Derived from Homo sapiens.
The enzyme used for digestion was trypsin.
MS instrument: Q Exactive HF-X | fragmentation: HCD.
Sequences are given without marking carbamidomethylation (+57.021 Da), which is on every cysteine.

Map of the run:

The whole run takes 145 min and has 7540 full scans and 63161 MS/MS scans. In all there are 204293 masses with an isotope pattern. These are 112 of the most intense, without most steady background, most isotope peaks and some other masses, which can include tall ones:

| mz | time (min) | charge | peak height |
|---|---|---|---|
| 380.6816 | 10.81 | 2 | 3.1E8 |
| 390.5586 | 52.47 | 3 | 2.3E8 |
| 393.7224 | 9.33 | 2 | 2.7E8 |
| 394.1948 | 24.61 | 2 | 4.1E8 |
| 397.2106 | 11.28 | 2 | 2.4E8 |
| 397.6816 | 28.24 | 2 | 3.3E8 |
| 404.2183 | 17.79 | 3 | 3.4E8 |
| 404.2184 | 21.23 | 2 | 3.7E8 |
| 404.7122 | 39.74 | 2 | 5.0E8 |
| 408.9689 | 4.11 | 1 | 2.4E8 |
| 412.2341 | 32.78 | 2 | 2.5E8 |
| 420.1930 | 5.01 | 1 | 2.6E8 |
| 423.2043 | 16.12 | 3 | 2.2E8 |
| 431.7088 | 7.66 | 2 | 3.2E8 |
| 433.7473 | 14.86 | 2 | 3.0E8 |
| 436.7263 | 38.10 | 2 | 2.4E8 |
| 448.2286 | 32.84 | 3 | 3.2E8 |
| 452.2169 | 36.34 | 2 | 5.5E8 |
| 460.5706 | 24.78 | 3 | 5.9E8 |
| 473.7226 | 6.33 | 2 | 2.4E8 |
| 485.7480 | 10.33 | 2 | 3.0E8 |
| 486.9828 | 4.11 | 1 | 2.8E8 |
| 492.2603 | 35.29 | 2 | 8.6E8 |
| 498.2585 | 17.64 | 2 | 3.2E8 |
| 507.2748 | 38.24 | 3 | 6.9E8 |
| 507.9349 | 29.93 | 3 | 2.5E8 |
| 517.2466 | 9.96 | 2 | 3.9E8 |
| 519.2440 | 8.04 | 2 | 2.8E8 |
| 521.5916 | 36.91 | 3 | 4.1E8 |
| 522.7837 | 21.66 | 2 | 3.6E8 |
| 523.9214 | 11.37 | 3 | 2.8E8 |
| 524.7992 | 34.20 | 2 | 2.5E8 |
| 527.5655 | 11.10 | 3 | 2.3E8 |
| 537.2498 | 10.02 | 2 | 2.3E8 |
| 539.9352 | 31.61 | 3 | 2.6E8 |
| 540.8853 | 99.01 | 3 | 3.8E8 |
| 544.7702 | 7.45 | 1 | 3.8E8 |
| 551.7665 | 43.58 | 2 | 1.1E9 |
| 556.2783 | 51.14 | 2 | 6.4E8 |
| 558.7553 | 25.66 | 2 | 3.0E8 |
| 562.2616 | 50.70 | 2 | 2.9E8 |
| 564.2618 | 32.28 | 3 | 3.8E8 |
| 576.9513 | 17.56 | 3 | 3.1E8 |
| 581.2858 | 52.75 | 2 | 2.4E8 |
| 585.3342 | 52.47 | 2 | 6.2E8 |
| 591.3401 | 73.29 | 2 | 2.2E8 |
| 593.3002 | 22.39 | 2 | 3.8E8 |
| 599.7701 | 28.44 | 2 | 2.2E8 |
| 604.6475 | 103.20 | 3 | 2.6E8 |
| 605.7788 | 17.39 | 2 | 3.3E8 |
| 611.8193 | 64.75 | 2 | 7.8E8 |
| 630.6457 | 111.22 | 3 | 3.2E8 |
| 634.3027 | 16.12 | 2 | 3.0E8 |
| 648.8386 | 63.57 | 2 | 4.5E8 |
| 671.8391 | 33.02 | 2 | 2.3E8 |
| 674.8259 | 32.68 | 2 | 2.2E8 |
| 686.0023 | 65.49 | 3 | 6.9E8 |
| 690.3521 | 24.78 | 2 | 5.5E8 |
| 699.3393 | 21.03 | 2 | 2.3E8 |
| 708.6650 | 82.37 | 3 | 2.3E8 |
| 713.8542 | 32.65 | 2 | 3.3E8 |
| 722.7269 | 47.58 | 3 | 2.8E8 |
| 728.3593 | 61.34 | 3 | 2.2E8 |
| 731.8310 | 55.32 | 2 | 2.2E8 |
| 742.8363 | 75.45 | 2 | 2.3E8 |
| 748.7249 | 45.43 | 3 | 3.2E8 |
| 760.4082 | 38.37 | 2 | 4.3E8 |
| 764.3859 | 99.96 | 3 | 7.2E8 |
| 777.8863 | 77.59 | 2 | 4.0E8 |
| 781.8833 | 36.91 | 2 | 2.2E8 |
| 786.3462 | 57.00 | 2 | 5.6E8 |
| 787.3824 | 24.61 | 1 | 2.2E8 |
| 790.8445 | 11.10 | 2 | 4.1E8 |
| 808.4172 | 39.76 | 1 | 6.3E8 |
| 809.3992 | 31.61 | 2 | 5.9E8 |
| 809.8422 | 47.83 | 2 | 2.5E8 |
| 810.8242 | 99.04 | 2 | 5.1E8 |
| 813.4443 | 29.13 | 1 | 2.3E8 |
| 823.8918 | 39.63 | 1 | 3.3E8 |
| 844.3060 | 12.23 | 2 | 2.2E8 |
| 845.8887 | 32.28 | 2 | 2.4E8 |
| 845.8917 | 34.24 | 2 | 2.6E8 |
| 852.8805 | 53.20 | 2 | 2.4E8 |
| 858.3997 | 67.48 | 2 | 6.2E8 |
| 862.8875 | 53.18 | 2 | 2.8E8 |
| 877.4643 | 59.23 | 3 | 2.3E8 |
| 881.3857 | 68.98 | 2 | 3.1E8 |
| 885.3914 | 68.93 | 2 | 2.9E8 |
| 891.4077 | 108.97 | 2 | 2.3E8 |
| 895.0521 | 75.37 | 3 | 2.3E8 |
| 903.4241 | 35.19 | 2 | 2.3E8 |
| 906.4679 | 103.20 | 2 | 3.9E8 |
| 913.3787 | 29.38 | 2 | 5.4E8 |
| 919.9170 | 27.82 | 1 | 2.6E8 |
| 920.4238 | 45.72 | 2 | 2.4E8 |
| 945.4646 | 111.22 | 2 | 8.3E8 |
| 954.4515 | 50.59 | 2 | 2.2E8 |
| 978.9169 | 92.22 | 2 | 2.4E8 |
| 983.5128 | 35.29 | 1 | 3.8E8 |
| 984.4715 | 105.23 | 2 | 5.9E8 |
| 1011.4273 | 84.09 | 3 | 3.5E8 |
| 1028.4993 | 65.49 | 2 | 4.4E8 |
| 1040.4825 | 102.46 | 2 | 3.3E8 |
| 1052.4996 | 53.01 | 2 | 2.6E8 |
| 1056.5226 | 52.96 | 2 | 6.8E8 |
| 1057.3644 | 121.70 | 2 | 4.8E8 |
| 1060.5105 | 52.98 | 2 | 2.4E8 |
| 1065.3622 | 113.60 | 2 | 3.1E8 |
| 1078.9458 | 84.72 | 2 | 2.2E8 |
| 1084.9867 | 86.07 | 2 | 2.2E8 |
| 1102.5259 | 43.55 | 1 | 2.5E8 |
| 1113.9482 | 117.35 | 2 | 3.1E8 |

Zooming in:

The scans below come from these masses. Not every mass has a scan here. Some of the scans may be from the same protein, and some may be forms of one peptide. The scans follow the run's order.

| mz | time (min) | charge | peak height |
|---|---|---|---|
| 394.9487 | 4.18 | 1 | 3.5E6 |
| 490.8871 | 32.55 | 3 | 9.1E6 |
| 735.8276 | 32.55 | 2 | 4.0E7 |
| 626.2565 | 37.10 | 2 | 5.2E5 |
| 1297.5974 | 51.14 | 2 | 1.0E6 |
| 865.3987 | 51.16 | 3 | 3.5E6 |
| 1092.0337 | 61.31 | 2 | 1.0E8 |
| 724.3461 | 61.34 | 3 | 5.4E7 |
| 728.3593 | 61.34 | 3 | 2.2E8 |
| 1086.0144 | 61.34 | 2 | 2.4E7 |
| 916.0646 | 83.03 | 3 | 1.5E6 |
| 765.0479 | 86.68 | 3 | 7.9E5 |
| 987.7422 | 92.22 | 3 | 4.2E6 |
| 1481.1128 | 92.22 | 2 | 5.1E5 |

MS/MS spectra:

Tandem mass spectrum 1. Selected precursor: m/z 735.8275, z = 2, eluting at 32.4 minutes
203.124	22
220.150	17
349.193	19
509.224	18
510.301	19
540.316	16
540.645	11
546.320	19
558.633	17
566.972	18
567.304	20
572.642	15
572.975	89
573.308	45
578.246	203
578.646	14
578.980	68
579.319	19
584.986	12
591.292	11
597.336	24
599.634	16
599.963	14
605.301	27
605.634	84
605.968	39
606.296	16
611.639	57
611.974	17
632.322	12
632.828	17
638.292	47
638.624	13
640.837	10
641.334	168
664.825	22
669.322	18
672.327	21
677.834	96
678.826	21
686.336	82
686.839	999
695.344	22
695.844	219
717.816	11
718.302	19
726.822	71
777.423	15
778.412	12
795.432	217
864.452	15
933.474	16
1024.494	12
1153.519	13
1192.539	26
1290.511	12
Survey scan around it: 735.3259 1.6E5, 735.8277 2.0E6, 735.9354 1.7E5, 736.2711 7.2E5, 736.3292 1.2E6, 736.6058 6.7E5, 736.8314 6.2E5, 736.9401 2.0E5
Fragment matches:
precursor-H3PO4²⁺	686.839
y7	795.432
b5-H3PO4	578.246
precursor-H2O²⁺	726.822
b11-H3PO4	1192.539
y5	597.336
b2-NH3	203.124
y5-H2O	579.319
b3	349.193
y4	510.301
b4	509.224
b2	220.150
y8-H3PO4	864.452
y7-H2O	777.423
y10-H3PO4	1153.519
b11	1290.511
y9-H3PO4	1024.494
y7-NH3	778.412
Peptide matches:
  GR[Label:13C(6)]ECS[Phospho]PTSSLER[Label:13C(6)] (almost certain, 99%)
Source protein: PHD and RING finger domain-containing protein 1 (PHRF1, Q9P1Y6)

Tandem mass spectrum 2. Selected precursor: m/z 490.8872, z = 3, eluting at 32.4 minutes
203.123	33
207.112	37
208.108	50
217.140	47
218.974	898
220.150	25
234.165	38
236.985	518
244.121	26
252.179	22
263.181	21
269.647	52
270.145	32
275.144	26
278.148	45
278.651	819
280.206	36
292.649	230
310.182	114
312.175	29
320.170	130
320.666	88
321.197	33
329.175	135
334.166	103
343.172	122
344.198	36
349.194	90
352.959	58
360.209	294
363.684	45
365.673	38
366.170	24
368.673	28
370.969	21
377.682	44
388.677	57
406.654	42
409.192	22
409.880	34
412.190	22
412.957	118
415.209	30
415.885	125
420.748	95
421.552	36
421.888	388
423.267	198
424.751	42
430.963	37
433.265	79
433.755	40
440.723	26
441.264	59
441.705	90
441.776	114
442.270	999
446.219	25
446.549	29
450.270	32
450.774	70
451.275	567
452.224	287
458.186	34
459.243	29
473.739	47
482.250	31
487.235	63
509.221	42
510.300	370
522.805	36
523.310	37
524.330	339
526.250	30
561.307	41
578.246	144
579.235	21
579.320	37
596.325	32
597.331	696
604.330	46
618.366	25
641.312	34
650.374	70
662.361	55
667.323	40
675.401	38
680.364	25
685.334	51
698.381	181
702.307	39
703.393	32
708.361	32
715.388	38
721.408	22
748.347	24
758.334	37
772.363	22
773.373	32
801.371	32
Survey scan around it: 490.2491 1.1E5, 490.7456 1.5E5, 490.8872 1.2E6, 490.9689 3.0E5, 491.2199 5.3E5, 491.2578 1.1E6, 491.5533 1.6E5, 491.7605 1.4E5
Same neutral mass as scan 1, at another charge and at about the same time. Recurring here: scan 1's b2, b3, b4, y4 and y5.
Fragment matches:
y5	597.331
y4	510.300
y3	423.267
y6	698.381
b5-H3PO4	578.246
y2	310.182
b3	349.194
b7-H3PO4²⁺	388.677
b4	509.221
y5-H2O	579.320
b2-NH3	203.123
a3	321.197
b2	220.150
y6-H2O	680.364
Peptide matches:
  GR[Label:13C(6)]ECS[Phospho]PTSSLER[Label:13C(6)] (almost certain, 99%)
Source protein: PHD and RING finger domain-containing protein 1 (PHRF1, Q9P1Y6)

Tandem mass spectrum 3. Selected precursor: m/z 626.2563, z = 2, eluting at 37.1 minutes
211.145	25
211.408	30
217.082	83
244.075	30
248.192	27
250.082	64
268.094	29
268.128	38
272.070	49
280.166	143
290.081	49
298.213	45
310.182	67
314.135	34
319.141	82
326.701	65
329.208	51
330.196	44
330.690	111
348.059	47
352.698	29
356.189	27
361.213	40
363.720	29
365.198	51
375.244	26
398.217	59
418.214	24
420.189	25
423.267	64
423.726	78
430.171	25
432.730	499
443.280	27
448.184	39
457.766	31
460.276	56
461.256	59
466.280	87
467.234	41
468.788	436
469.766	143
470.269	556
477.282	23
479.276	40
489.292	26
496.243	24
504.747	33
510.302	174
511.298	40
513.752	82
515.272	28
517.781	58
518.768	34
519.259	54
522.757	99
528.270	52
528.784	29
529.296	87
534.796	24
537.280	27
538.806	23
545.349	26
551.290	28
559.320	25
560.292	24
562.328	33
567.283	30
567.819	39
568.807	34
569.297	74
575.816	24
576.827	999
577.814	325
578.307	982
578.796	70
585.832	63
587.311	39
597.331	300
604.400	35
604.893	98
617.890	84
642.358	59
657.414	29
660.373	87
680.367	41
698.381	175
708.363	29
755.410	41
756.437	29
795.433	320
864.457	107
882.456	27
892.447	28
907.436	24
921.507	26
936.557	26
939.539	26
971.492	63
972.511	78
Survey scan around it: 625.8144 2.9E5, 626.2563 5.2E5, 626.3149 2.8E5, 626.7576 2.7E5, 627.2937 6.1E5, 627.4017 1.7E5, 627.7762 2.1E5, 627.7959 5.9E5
Against scan 2, the neutral mass is about 219.14 Da lighter. Shared peaks include that scan's y2, y3, y4, y5 and y6. Shifted by that mass: that scan's b4 to 290.081 (b2 here).
Fragment matches:
y8-H3PO4²⁺	432.730
y7	795.433
y5	597.331
y6	698.381
y4	510.302
y8-H3PO4	864.457
y2	310.182
y3	423.267
y7²⁺	398.217
b2	290.081
b2-H2O	272.070
y6-H2O	680.367
Peptide matches:
  ECS[Phospho]PTSSLER[Label:13C(6)] (almost certain, 99%)
Source protein: PHD and RING finger domain-containing protein 1 (PHRF1, Q9P1Y6)

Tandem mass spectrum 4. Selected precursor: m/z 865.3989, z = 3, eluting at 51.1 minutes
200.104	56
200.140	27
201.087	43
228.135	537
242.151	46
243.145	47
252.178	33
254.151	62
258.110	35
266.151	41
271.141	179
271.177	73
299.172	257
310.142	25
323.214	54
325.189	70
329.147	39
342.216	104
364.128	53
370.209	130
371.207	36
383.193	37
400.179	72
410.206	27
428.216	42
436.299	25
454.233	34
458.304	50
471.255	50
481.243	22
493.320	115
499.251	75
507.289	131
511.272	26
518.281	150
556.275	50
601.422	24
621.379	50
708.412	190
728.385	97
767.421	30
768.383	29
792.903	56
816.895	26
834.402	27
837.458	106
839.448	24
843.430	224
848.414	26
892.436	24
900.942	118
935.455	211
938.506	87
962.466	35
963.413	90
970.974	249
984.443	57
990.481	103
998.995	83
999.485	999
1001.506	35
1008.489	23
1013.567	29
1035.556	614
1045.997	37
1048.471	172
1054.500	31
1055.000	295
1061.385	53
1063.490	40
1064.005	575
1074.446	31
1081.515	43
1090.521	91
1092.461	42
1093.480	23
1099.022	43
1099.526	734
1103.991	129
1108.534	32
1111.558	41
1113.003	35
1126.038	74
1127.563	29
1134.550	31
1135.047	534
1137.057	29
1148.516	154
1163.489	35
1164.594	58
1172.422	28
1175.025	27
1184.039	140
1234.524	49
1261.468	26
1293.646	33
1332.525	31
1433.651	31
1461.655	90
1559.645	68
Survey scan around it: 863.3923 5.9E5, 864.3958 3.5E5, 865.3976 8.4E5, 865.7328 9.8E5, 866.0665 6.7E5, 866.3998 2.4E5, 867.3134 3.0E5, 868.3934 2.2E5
Fragment matches:
y19-H3PO4²⁺	999.485
y21-H3PO4²⁺	1099.526
y10	1035.556
y20-H3PO4²⁺	1064.005
b3	228.135
y22-H3PO4²⁺	1135.047
b4	299.172
y18-H3PO4²⁺	970.974
y15²⁺	843.430
y17-H3PO4²⁺	935.455
y7	708.412
y19²⁺	1048.471
y21²⁺	1148.516
y10²⁺	518.281
y22²⁺	1184.039
b5	370.209
y20-H2O²⁺	1103.991
y16²⁺	900.942
y5	493.320
y8	837.458
a5	342.216
y13²⁺	728.385
b15-H3PO4	1461.655
y9	938.506
b6	499.251
a4	271.177
b15	1559.645
y11	1164.594
y17²⁺	984.443
y14²⁺	792.903
y3	323.214
y6	621.379
a6	471.255
b7	556.275
AVA internal	242.151
AE internal	201.087
AAEG internal	329.147
y20²⁺	1113.003
AEG internal	258.110
b23-NH3²⁺	1163.489
y12	1293.646
y2	252.178
a3	200.140
y22-H2O²⁺	1175.025
y4	436.299
y16-NH3²⁺	892.436
b6-H2O	481.243
Peptide matches:
  GAVAAEGAS[Phospho]DTER[Label:13C(6)]EEPTESQGLAAR[Label:13C(6)] (almost certain, 99%)
Source protein: PHD and RING finger domain-containing protein 1 (PHRF1, Q9P1Y6)

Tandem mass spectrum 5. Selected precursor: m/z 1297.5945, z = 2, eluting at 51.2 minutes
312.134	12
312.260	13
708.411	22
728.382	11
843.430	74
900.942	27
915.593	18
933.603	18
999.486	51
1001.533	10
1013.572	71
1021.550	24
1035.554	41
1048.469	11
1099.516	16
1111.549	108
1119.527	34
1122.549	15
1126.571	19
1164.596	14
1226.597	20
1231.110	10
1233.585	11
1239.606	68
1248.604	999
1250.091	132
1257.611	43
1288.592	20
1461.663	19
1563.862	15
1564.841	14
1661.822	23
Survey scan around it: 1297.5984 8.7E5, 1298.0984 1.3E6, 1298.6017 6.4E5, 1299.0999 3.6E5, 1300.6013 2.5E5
Same neutral mass as scan 4, at another charge and at about the same time. The peaks in common include that scan's y7, y10, y11, y13²⁺, y15²⁺, y16²⁺ and y19²⁺.
Fragment matches:
precursor-H3PO4²⁺	1248.604
y15²⁺	843.430
y19-H3PO4²⁺	999.486
y10	1035.554
y16²⁺	900.942
y7	708.411
precursor-H2O²⁺	1288.592
b15-H3PO4	1461.663
y21-H3PO4²⁺	1099.516
y11	1164.596
y13²⁺	728.382
y19²⁺	1048.469
Peptide matches:
  GAVAAEGAS[Phospho]DTER[Label:13C(6)]EEPTESQGLAAR[Label:13C(6)] (highly likely, 90%)
Source protein: PHD and RING finger domain-containing protein 1 (PHRF1, Q9P1Y6)

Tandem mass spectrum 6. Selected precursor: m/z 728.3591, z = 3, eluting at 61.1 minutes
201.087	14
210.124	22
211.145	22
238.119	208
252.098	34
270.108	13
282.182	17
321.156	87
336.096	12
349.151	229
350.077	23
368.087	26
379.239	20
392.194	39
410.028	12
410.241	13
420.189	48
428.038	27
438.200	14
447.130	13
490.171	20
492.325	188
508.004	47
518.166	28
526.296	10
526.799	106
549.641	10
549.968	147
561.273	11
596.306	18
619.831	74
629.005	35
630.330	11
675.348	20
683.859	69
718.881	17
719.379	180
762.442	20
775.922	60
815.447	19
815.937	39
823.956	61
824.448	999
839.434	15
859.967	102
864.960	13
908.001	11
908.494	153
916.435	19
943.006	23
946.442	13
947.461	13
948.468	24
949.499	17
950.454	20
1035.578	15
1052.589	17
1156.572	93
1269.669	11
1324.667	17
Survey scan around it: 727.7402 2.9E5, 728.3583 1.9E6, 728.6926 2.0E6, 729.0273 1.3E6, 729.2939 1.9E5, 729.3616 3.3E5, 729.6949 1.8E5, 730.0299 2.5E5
Fragment matches:
y15²⁺	824.448
y4	492.325
y13²⁺	719.379
y17²⁺	908.494
y9²⁺	526.799
y16²⁺	859.967
y11²⁺	619.831
y12²⁺	683.859
y14²⁺	775.922
y15-NH3²⁺	815.937
b5-H2O	518.166
b3	368.087
y18-H3PO4²⁺	943.006
b3-H2O	350.077
PL internal	211.145
y3	379.239
b14-H3PO4²⁺	675.348
y15-H2O²⁺	815.447
PLAQGE internal	596.306
y9	1052.589
APL internal	282.182
b2	201.087
b5-H3PO4	438.200
b4-H2O	447.130
b3-H3PO4	270.108
PLAQ internal	410.241
AS[Phospho]P internal	336.096
PGR[Label:13C(6)]ED internal	561.273
Peptide matches:
  EAS[Phospho]PAPLAQGEPGR[Label:13C(6)]EDLPTR[Label:13C(6)] (almost certain, 99%)
Source protein: PHD and RING finger domain-containing protein 1 (PHRF1, Q9P1Y6)

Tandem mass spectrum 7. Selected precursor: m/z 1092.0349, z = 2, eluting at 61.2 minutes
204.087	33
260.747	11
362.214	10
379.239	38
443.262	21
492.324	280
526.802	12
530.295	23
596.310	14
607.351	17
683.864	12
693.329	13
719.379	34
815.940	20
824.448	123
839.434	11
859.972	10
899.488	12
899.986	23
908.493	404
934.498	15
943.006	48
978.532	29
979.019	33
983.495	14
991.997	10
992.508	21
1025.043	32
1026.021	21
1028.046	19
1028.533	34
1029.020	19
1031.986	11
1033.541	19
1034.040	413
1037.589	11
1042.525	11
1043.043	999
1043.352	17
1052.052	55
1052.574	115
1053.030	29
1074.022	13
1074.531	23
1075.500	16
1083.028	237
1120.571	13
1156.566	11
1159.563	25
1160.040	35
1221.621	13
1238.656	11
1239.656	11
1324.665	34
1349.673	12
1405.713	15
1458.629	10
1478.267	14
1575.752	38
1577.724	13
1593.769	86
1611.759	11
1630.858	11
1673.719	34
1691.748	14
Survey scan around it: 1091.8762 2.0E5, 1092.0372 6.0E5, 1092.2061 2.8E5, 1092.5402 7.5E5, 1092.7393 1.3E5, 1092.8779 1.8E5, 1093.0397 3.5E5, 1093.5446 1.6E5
The same neutral mass as scan 6, in a different charge state and at about the same time. Shared peaks include scan 6's y3, y4, y12²⁺, y13²⁺, y15²⁺, y16²⁺ and y17²⁺.
Fragment matches:
precursor-H3PO4²⁺	1043.043
y17²⁺	908.493
y4	492.324
precursor-H2O²⁺	1083.028
y15²⁺	824.448
b16-H3PO4	1593.769
y18-H3PO4²⁺	943.006
y3	379.239
y13²⁺	719.379
b16-H2O	1673.719
y19-H3PO4²⁺	978.532
y17-NH3²⁺	899.986
y15-NH3²⁺	815.940
y5	607.351
b16	1691.748
y11-NH3	1221.621
y12²⁺	683.864
y17-H2O²⁺	899.488
y11 M+1	1239.656
y11	1238.656
y15-NH3	1630.858
y18²⁺	991.997
y16²⁺	859.972
y3-NH3	362.214
Peptide matches:
  EAS[Phospho]PAPLAQGEPGR[Label:13C(6)]EDLPTR[Label:13C(6)] (almost certain, 99%)
Source protein: PHD and RING finger domain-containing protein 1 (PHRF1, Q9P1Y6)

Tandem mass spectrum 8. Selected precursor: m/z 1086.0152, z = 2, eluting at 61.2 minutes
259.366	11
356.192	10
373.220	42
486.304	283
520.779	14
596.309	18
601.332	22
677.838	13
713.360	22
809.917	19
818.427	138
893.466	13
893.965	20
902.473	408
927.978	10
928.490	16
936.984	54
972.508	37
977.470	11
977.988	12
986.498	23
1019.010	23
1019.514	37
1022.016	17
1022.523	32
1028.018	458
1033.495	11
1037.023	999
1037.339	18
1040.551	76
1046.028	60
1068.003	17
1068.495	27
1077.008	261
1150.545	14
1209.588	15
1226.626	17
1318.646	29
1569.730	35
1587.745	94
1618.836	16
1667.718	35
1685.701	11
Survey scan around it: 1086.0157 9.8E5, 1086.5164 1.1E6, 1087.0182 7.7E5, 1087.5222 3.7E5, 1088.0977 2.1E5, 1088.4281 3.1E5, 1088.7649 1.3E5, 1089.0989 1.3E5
Relative to scan 7, the neutral mass is about 12.04 Da lighter. Shifted by that mass, divided by the ion's charge: scan 7's y11 to 1226.626, y12²⁺ to 677.838, y13²⁺ to 713.360, y15²⁺ to 818.427, y17²⁺ to 902.473.
Fragment matches:
precursor-H3PO4²⁺	1037.023
y17²⁺	902.473
y4	486.304
precursor-H2O²⁺	1077.008
y15²⁺	818.427
b16-H3PO4	1587.745
y9	1040.551
y18-H3PO4²⁺	936.984
y3	373.220
y19-H3PO4²⁺	972.508
b16-H2O	1667.718
y13²⁺	713.360
y5	601.332
y17-NH3²⁺	893.965
y15-NH3²⁺	809.917
PLAQGE internal	596.309
y11	1226.626
y15-NH3	1618.836
y11-NH3	1209.588
y17-H2O²⁺	893.466
y12²⁺	677.838
b11-H3PO4	1033.495
y3-NH3	356.192
Peptide matches:
  EAS[Phospho]PAPLAQGEPGREDLPTR (almost certain, 99%)
Source protein: PHD and RING finger domain-containing protein 1 (PHRF1, Q9P1Y6)

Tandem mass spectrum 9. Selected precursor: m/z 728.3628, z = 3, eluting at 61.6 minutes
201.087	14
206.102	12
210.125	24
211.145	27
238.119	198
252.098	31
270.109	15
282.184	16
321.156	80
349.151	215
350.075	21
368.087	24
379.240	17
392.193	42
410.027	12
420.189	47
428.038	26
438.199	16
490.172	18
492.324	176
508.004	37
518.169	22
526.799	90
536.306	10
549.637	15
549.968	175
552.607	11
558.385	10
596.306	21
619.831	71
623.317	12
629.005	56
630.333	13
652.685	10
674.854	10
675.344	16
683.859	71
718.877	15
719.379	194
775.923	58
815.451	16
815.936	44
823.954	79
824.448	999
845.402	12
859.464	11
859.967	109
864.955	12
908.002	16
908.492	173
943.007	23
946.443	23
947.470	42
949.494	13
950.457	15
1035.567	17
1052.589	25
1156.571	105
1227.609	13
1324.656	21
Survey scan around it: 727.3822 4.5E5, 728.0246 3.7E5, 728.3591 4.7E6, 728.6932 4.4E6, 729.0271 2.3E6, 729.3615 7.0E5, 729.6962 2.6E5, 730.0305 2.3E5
The same precursor as scan 6 and at about the same time. Recurring here: that scan's y9²⁺, y11²⁺, y12²⁺, y13²⁺, y14²⁺, y15²⁺, y16²⁺ and y17²⁺.
Fragment matches:
y15²⁺	824.448
y13²⁺	719.379
y4	492.324
y17²⁺	908.492
y16²⁺	859.967
y9²⁺	526.799
y11²⁺	619.831
y12²⁺	683.859
y14²⁺	775.923
y15-NH3²⁺	815.936
PL internal	211.145
y9	1052.589
b3	368.087
y18-H3PO4²⁺	943.007
b5-H2O	518.169
PLAQGE internal	596.306
b3-H2O	350.075
y3	379.240
y9-NH3	1035.567
y2	282.184
b14-H3PO4²⁺	675.344
b5-H3PO4	438.199
b3-H3PO4	270.109
b2	201.087
y12-H2O²⁺	674.854
Peptide matches:
  EAS[Phospho]PAPLAQGEPGR[Label:13C(6)]EDLPTR[Label:13C(6)] (highly likely, 90%)
Source protein: PHD and RING finger domain-containing protein 1 (PHRF1, Q9P1Y6)

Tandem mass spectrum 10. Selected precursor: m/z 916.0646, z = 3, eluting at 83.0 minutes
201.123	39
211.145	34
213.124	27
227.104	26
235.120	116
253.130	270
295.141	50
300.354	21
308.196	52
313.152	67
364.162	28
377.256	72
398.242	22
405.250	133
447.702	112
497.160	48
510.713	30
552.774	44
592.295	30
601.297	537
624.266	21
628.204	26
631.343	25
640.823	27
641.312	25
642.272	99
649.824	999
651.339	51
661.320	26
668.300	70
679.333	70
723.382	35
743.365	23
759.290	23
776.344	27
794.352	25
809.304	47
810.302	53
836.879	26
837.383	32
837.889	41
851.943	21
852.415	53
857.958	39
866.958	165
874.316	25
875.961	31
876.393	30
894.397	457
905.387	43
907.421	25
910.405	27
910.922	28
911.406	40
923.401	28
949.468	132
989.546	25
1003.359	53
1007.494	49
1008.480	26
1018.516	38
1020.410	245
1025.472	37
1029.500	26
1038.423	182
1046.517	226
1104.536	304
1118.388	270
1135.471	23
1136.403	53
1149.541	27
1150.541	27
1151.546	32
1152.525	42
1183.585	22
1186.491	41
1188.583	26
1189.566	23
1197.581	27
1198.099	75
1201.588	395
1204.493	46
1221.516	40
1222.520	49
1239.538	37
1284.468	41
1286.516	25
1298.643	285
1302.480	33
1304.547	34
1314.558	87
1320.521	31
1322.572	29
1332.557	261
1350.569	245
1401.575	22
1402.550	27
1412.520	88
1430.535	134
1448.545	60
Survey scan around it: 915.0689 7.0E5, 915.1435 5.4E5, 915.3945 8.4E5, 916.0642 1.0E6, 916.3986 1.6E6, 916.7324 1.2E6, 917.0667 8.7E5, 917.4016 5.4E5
Fragment matches:
y12²⁺	649.824
y11²⁺	601.297
y8	894.397
y11	1201.588
y10	1104.536
y12	1298.643
y2	253.130
b9-H2O	1118.388
b12-H3PO4	1350.569
b9-H3PO4	1038.423
b12-H2O	1430.535
PPPL internal	405.250
y2-H2O	235.120
y8²⁺	447.702
PEGTQE internal	642.272
y6	668.300
PSQ internal	313.152
b12	1448.545
b9	1136.403
b8-H2O	1003.359
PPL internal	308.196
PSQ-H2O internal	295.141
HDED internal	497.160
y10²⁺	552.774
a2	201.123
PL internal	211.145
b11-H2O	1302.480
y8-H2O	876.393
y11-H2O²⁺	592.295
b8-H3PO4	923.401
y3-H2O	364.162
y12-H2O²⁺	640.823
PE internal	227.104
y12-NH3²⁺	641.312
PPPLPE internal	631.343
b7-H2O	874.316
b7-H3PO4	794.352
b10-H3PO4	1135.471
b6-H2O	759.290
y11-H2O	1183.585
Peptide matches:
  EVS[Phospho]LMHDEDPSQPPPLPEGTQEPH (almost certain, 99%)
Source protein: PHD and RING finger domain-containing protein 1 (PHRF1, Q9P1Y6)

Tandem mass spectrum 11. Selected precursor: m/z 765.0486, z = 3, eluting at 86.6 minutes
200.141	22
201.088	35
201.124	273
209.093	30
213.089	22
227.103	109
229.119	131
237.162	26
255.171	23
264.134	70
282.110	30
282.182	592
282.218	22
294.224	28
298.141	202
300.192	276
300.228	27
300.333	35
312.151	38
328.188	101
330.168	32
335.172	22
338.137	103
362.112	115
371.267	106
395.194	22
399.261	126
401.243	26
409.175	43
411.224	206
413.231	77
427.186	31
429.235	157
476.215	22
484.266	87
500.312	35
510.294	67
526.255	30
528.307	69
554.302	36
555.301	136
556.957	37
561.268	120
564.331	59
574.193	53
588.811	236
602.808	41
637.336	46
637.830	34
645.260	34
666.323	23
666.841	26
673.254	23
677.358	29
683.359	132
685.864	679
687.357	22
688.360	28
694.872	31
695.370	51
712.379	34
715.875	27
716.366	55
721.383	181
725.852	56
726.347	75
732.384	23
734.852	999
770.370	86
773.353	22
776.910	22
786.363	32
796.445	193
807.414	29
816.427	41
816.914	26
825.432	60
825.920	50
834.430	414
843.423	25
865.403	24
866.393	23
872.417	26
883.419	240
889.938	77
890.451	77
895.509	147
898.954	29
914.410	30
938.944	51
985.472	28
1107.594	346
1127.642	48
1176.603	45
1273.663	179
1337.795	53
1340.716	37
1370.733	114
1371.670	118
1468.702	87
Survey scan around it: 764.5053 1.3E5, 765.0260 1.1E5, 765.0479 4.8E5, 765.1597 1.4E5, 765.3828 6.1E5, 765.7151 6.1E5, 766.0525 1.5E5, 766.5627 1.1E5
Fragment matches:
y13²⁺	734.852
y13-H3PO4²⁺	685.864
b3-H2O	282.182
y16-H3PO4²⁺	834.430
y10	1107.594
b3	300.192
b2	201.124
y16²⁺	883.419
y11-H3PO4²⁺	588.811
PEA internal	298.141
y7	796.445
y14-H3PO4²⁺	721.383
y12-H3PO4	1273.663
TVVE internal	429.235
y8	895.509
y5	555.301
y6	683.359
VE internal	229.119
b4	399.261
PPS[Phospho] internal	362.112
y13-H3PO4	1370.733
EP internal	227.103
a4	371.267
VVE internal	328.188
y4	484.266
y13	1468.702
y14²⁺	770.370
y3	413.231
y13-NH3²⁺	726.347
b5	528.307
b5-H2O	510.294
b8	825.432
y13-H2O²⁺	725.852
PPS[Phospho]PD internal	574.193
y17-H2O²⁺	938.944
y12-H3PO4²⁺	637.336
y11-H3PO4	1176.603
y10²⁺	554.302
EA internal	201.088
a5	500.312
EPEA internal	427.186
EP-H2O internal	209.093
y17-H3PO4²⁺	898.954
precursor-H3PO4³⁺	732.384
PD internal	213.089
PEAP internal	395.194
Peptide matches:
  VTVVEPEAPPS[Phospho]PDVLQAATHR (almost certain, 99%)
Source protein: PHD and RING finger domain-containing protein 1 (PHRF1, Q9P1Y6)

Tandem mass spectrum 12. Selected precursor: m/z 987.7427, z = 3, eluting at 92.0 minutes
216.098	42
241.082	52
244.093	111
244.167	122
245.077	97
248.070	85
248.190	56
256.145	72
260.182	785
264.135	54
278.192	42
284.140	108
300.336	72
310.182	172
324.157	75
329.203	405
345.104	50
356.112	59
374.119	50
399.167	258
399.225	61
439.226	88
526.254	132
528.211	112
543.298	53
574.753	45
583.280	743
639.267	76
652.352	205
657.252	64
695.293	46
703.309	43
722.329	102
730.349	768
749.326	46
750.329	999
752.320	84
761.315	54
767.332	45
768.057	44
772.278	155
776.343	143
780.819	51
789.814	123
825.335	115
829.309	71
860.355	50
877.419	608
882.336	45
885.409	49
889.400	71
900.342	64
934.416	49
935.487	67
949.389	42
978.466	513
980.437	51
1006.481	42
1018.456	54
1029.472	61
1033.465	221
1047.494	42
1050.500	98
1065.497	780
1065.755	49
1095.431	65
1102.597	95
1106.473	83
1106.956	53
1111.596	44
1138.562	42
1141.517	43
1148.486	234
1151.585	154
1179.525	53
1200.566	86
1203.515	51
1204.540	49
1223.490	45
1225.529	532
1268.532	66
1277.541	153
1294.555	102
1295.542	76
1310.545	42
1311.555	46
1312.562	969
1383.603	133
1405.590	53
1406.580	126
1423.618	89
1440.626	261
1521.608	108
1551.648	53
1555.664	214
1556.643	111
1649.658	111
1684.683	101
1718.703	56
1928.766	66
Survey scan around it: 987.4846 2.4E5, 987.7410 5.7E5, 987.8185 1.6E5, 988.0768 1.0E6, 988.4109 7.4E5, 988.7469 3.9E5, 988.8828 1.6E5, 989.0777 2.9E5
Fragment matches:
b6	750.329
y11	1312.562
b2	260.182
y9	1065.497
y6	730.349
y5	583.280
y7	877.419
y10	1225.529
y8	978.466
b3-H3PO4	329.203
y13	1440.626
PWD internal	399.167
b9	1148.486
b8	1033.465
y14	1555.664
b6-H3PO4	652.352
y2	310.182
PWDEED internal	772.278
b10	1277.541
b14-H3PO4²⁺	776.343
y12	1383.603
y4	526.254
b11	1406.580
b13²⁺	789.814
b14²⁺	825.335
EPWD internal	528.211
DGA internal	244.093
b14	1649.658
PW internal	284.140
b12	1521.608
y11-H2O	1294.555
y15	1684.683
DE internal	245.077
b12-H3PO4	1423.618
y3	439.226
SC internal	248.070
y11-NH3	1295.542
b10²⁺	639.267
PPE internal	324.157
PW-CO internal	256.145
b8-H3PO4	935.487
y17	1928.766
PWDEE internal	657.252
DEE-H2O internal	356.112
b15-H2O	1718.703
b12²⁺	761.315
b13-H2O²⁺	780.819
DEE internal	374.119
b9²⁺	574.753
GAS internal	216.098
y9-H2O	1047.494
Peptide matches:
  R[Label:13C(6)]PS[Phospho]PPEPWDEEDGASCSTFFGSEER[Label:13C(6)] (almost certain, 99%)
Source protein: PHD and RING finger domain-containing protein 1 (PHRF1, Q9P1Y6)

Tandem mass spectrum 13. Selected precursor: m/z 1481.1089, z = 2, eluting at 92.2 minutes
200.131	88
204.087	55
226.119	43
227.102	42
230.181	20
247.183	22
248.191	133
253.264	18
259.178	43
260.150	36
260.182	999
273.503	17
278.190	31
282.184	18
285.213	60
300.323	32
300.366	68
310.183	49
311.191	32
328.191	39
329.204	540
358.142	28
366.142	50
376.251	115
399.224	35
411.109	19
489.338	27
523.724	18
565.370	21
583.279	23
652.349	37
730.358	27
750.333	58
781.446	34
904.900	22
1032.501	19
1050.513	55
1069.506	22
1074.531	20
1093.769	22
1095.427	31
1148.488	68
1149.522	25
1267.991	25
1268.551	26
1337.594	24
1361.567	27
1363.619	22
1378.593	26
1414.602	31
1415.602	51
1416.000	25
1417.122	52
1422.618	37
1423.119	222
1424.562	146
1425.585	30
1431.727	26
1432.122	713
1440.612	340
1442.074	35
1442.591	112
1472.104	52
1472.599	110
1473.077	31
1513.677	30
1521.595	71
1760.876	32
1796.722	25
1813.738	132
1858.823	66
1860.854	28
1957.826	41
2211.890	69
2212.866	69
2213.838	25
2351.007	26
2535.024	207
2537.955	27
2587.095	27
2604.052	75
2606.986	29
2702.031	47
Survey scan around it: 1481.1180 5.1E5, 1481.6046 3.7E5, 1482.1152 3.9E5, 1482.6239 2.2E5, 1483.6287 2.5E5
Same neutral mass as scan 12, in a different charge state and at about the same time. Recurring here: that scan's b2, b6, b9, b12, y2, y5, y6 and y13.
Fragment matches:
b2	260.182
precursor-H3PO4²⁺	1432.122
b3-H3PO4	329.204
y13	1440.612
y22	2535.024
y16	1813.738
precursor-NH3²⁺	1472.599
y23-H3PO4	2604.052
b12	1521.595
y19	2211.890
b9	1148.488
b6	750.333
b9-H3PO4	1050.513
precursor-H2O²⁺	1472.104
y2	310.183
y23	2702.031
PE internal	227.102
b6-H3PO4	652.349
y13-H2O	1422.618
y6	730.358
b19-H2O	2213.838
y16-NH3	1796.722
y5	583.279
Peptide matches:
  R[Label:13C(6)]PS[Phospho]PPEPWDEEDGASCSTFFGSEER[Label:13C(6)] (highly likely, 90%)
Source protein: PHD and RING finger domain-containing protein 1 (PHRF1, Q9P1Y6)

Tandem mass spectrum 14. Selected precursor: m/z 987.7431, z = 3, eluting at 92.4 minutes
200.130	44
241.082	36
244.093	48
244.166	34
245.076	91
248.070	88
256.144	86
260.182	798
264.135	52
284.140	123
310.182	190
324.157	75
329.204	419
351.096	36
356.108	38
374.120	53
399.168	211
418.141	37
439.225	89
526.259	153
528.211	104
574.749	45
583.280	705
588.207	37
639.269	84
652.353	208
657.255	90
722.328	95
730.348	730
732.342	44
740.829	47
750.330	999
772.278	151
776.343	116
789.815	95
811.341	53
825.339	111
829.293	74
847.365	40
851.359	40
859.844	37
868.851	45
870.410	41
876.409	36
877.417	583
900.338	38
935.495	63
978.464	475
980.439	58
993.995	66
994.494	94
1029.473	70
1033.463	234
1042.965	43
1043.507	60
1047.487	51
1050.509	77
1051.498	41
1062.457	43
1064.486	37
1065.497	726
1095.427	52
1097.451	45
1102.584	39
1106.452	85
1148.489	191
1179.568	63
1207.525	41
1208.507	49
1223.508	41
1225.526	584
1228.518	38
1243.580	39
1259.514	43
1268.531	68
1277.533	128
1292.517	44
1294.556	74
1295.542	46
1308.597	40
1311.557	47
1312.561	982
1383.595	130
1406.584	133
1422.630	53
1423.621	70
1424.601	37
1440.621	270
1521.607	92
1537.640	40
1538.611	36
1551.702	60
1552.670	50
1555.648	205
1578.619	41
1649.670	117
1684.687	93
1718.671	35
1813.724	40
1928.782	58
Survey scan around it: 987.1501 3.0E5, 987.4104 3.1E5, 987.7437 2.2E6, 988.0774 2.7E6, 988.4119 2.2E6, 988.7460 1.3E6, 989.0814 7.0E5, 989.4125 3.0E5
Same precursor as scan 12 and at about the same time. The peaks in common include scan 12's y8, y9, y10, y11, y12, y13, y14 and y15.
Fragment matches:
b6	750.330
y11	1312.561
b2	260.182
y6	730.348
y9	1065.497
y5	583.280
y10	1225.526
y7	877.417
y8	978.464
b3-H3PO4	329.204
y13	1440.621
b8	1033.463
PWD internal	399.168
b6-H3PO4	652.353
y14	1555.648
b9	1148.489
y2	310.182
y4	526.259
PWDEED internal	772.278
b11	1406.584
y12	1383.595
b10	1277.533
PW internal	284.140
b14	1649.670
b14-H3PO4²⁺	776.343
b14²⁺	825.339
EPWD internal	528.211
b13²⁺	789.815
y15	1684.687
b12	1521.607
DE internal	245.076
PWDEE internal	657.255
y3	439.225
SC internal	248.070
PW-CO internal	256.144
y19²⁺	1106.452
b10²⁺	639.269
b9-H3PO4	1050.509
PPE internal	324.157
y11-H2O	1294.556
b12-H3PO4	1423.621
DEE internal	374.120
y9-H2O	1047.487
y10-NH3	1208.507
DGA internal	244.093
b13-H3PO4²⁺	740.829
y11-NH3	1295.542
b9²⁺	574.749
b15²⁺	868.851
y19-H2O²⁺	1097.451
b10-H2O	1259.514
b13	1578.619
y10-H2O	1207.525
y16	1813.724
b11-H3PO4	1308.597
y14-H2O	1537.640
DEE-H2O internal	356.108
PS[Phospho]PPE internal	588.207
b15-H2O²⁺	859.844
y14-NH3	1538.611
b15-H2O	1718.671
Peptide matches:
  R[Label:13C(6)]PS[Phospho]PPEPWDEEDGASCSTFFGSEER[Label:13C(6)] (almost certain, 99%)
Source protein: PHD and RING finger domain-containing protein 1 (PHRF1, Q9P1Y6)

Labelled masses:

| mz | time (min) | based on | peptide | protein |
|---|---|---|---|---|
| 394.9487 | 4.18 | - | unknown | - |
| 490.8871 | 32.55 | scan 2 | GR[Label:13C(6)]ECS[Phospho]PTSSLER[Label:13C(6)] | PHRF1 |
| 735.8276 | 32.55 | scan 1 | GR[Label:13C(6)]ECS[Phospho]PTSSLER[Label:13C(6)] | PHRF1 |
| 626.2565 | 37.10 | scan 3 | ECS[Phospho]PTSSLER[Label:13C(6)] | PHRF1 |
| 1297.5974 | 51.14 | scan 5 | GAVAAEGAS[Phospho]DTER[Label:13C(6)]EEPTESQGLAAR[Label:13C(6)] | PHRF1 |
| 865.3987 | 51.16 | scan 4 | GAVAAEGAS[Phospho]DTER[Label:13C(6)]EEPTESQGLAAR[Label:13C(6)] | PHRF1 |
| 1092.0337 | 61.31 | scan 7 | EAS[Phospho]PAPLAQGEPGR[Label:13C(6)]EDLPTR[Label:13C(6)] | PHRF1 |
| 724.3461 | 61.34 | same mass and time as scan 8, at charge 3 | EAS[Phospho]PAPLAQGEPGREDLPTR | PHRF1 |
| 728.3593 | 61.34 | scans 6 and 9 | EAS[Phospho]PAPLAQGEPGR[Label:13C(6)]EDLPTR[Label:13C(6)] | PHRF1 |
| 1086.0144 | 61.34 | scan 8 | EAS[Phospho]PAPLAQGEPGREDLPTR | PHRF1 |
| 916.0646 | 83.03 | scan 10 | EVS[Phospho]LMHDEDPSQPPPLPEGTQEPH | PHRF1 |
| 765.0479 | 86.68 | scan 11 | VTVVEPEAPPS[Phospho]PDVLQAATHR | PHRF1 |
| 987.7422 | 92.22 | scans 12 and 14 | R[Label:13C(6)]PS[Phospho]PPEPWDEEDGASCSTFFGSEER[Label:13C(6)] | PHRF1 |
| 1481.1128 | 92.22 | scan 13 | R[Label:13C(6)]PS[Phospho]PPEPWDEEDGASCSTFFGSEER[Label:13C(6)] | PHRF1 |

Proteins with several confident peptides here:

- Scans 1, 2, 3, 4, 5, 6, 7, 8, 9, 10, 11, 12, 13 and 14: 7 peptides of PHD and RING finger domain-containing protein 1 (PHRF1, Q9P1Y6). These scans cover residues 907-931, 934-958, 963-983, 1120-1131, 1200-1219 and 1322-1345 of its 1649 residues.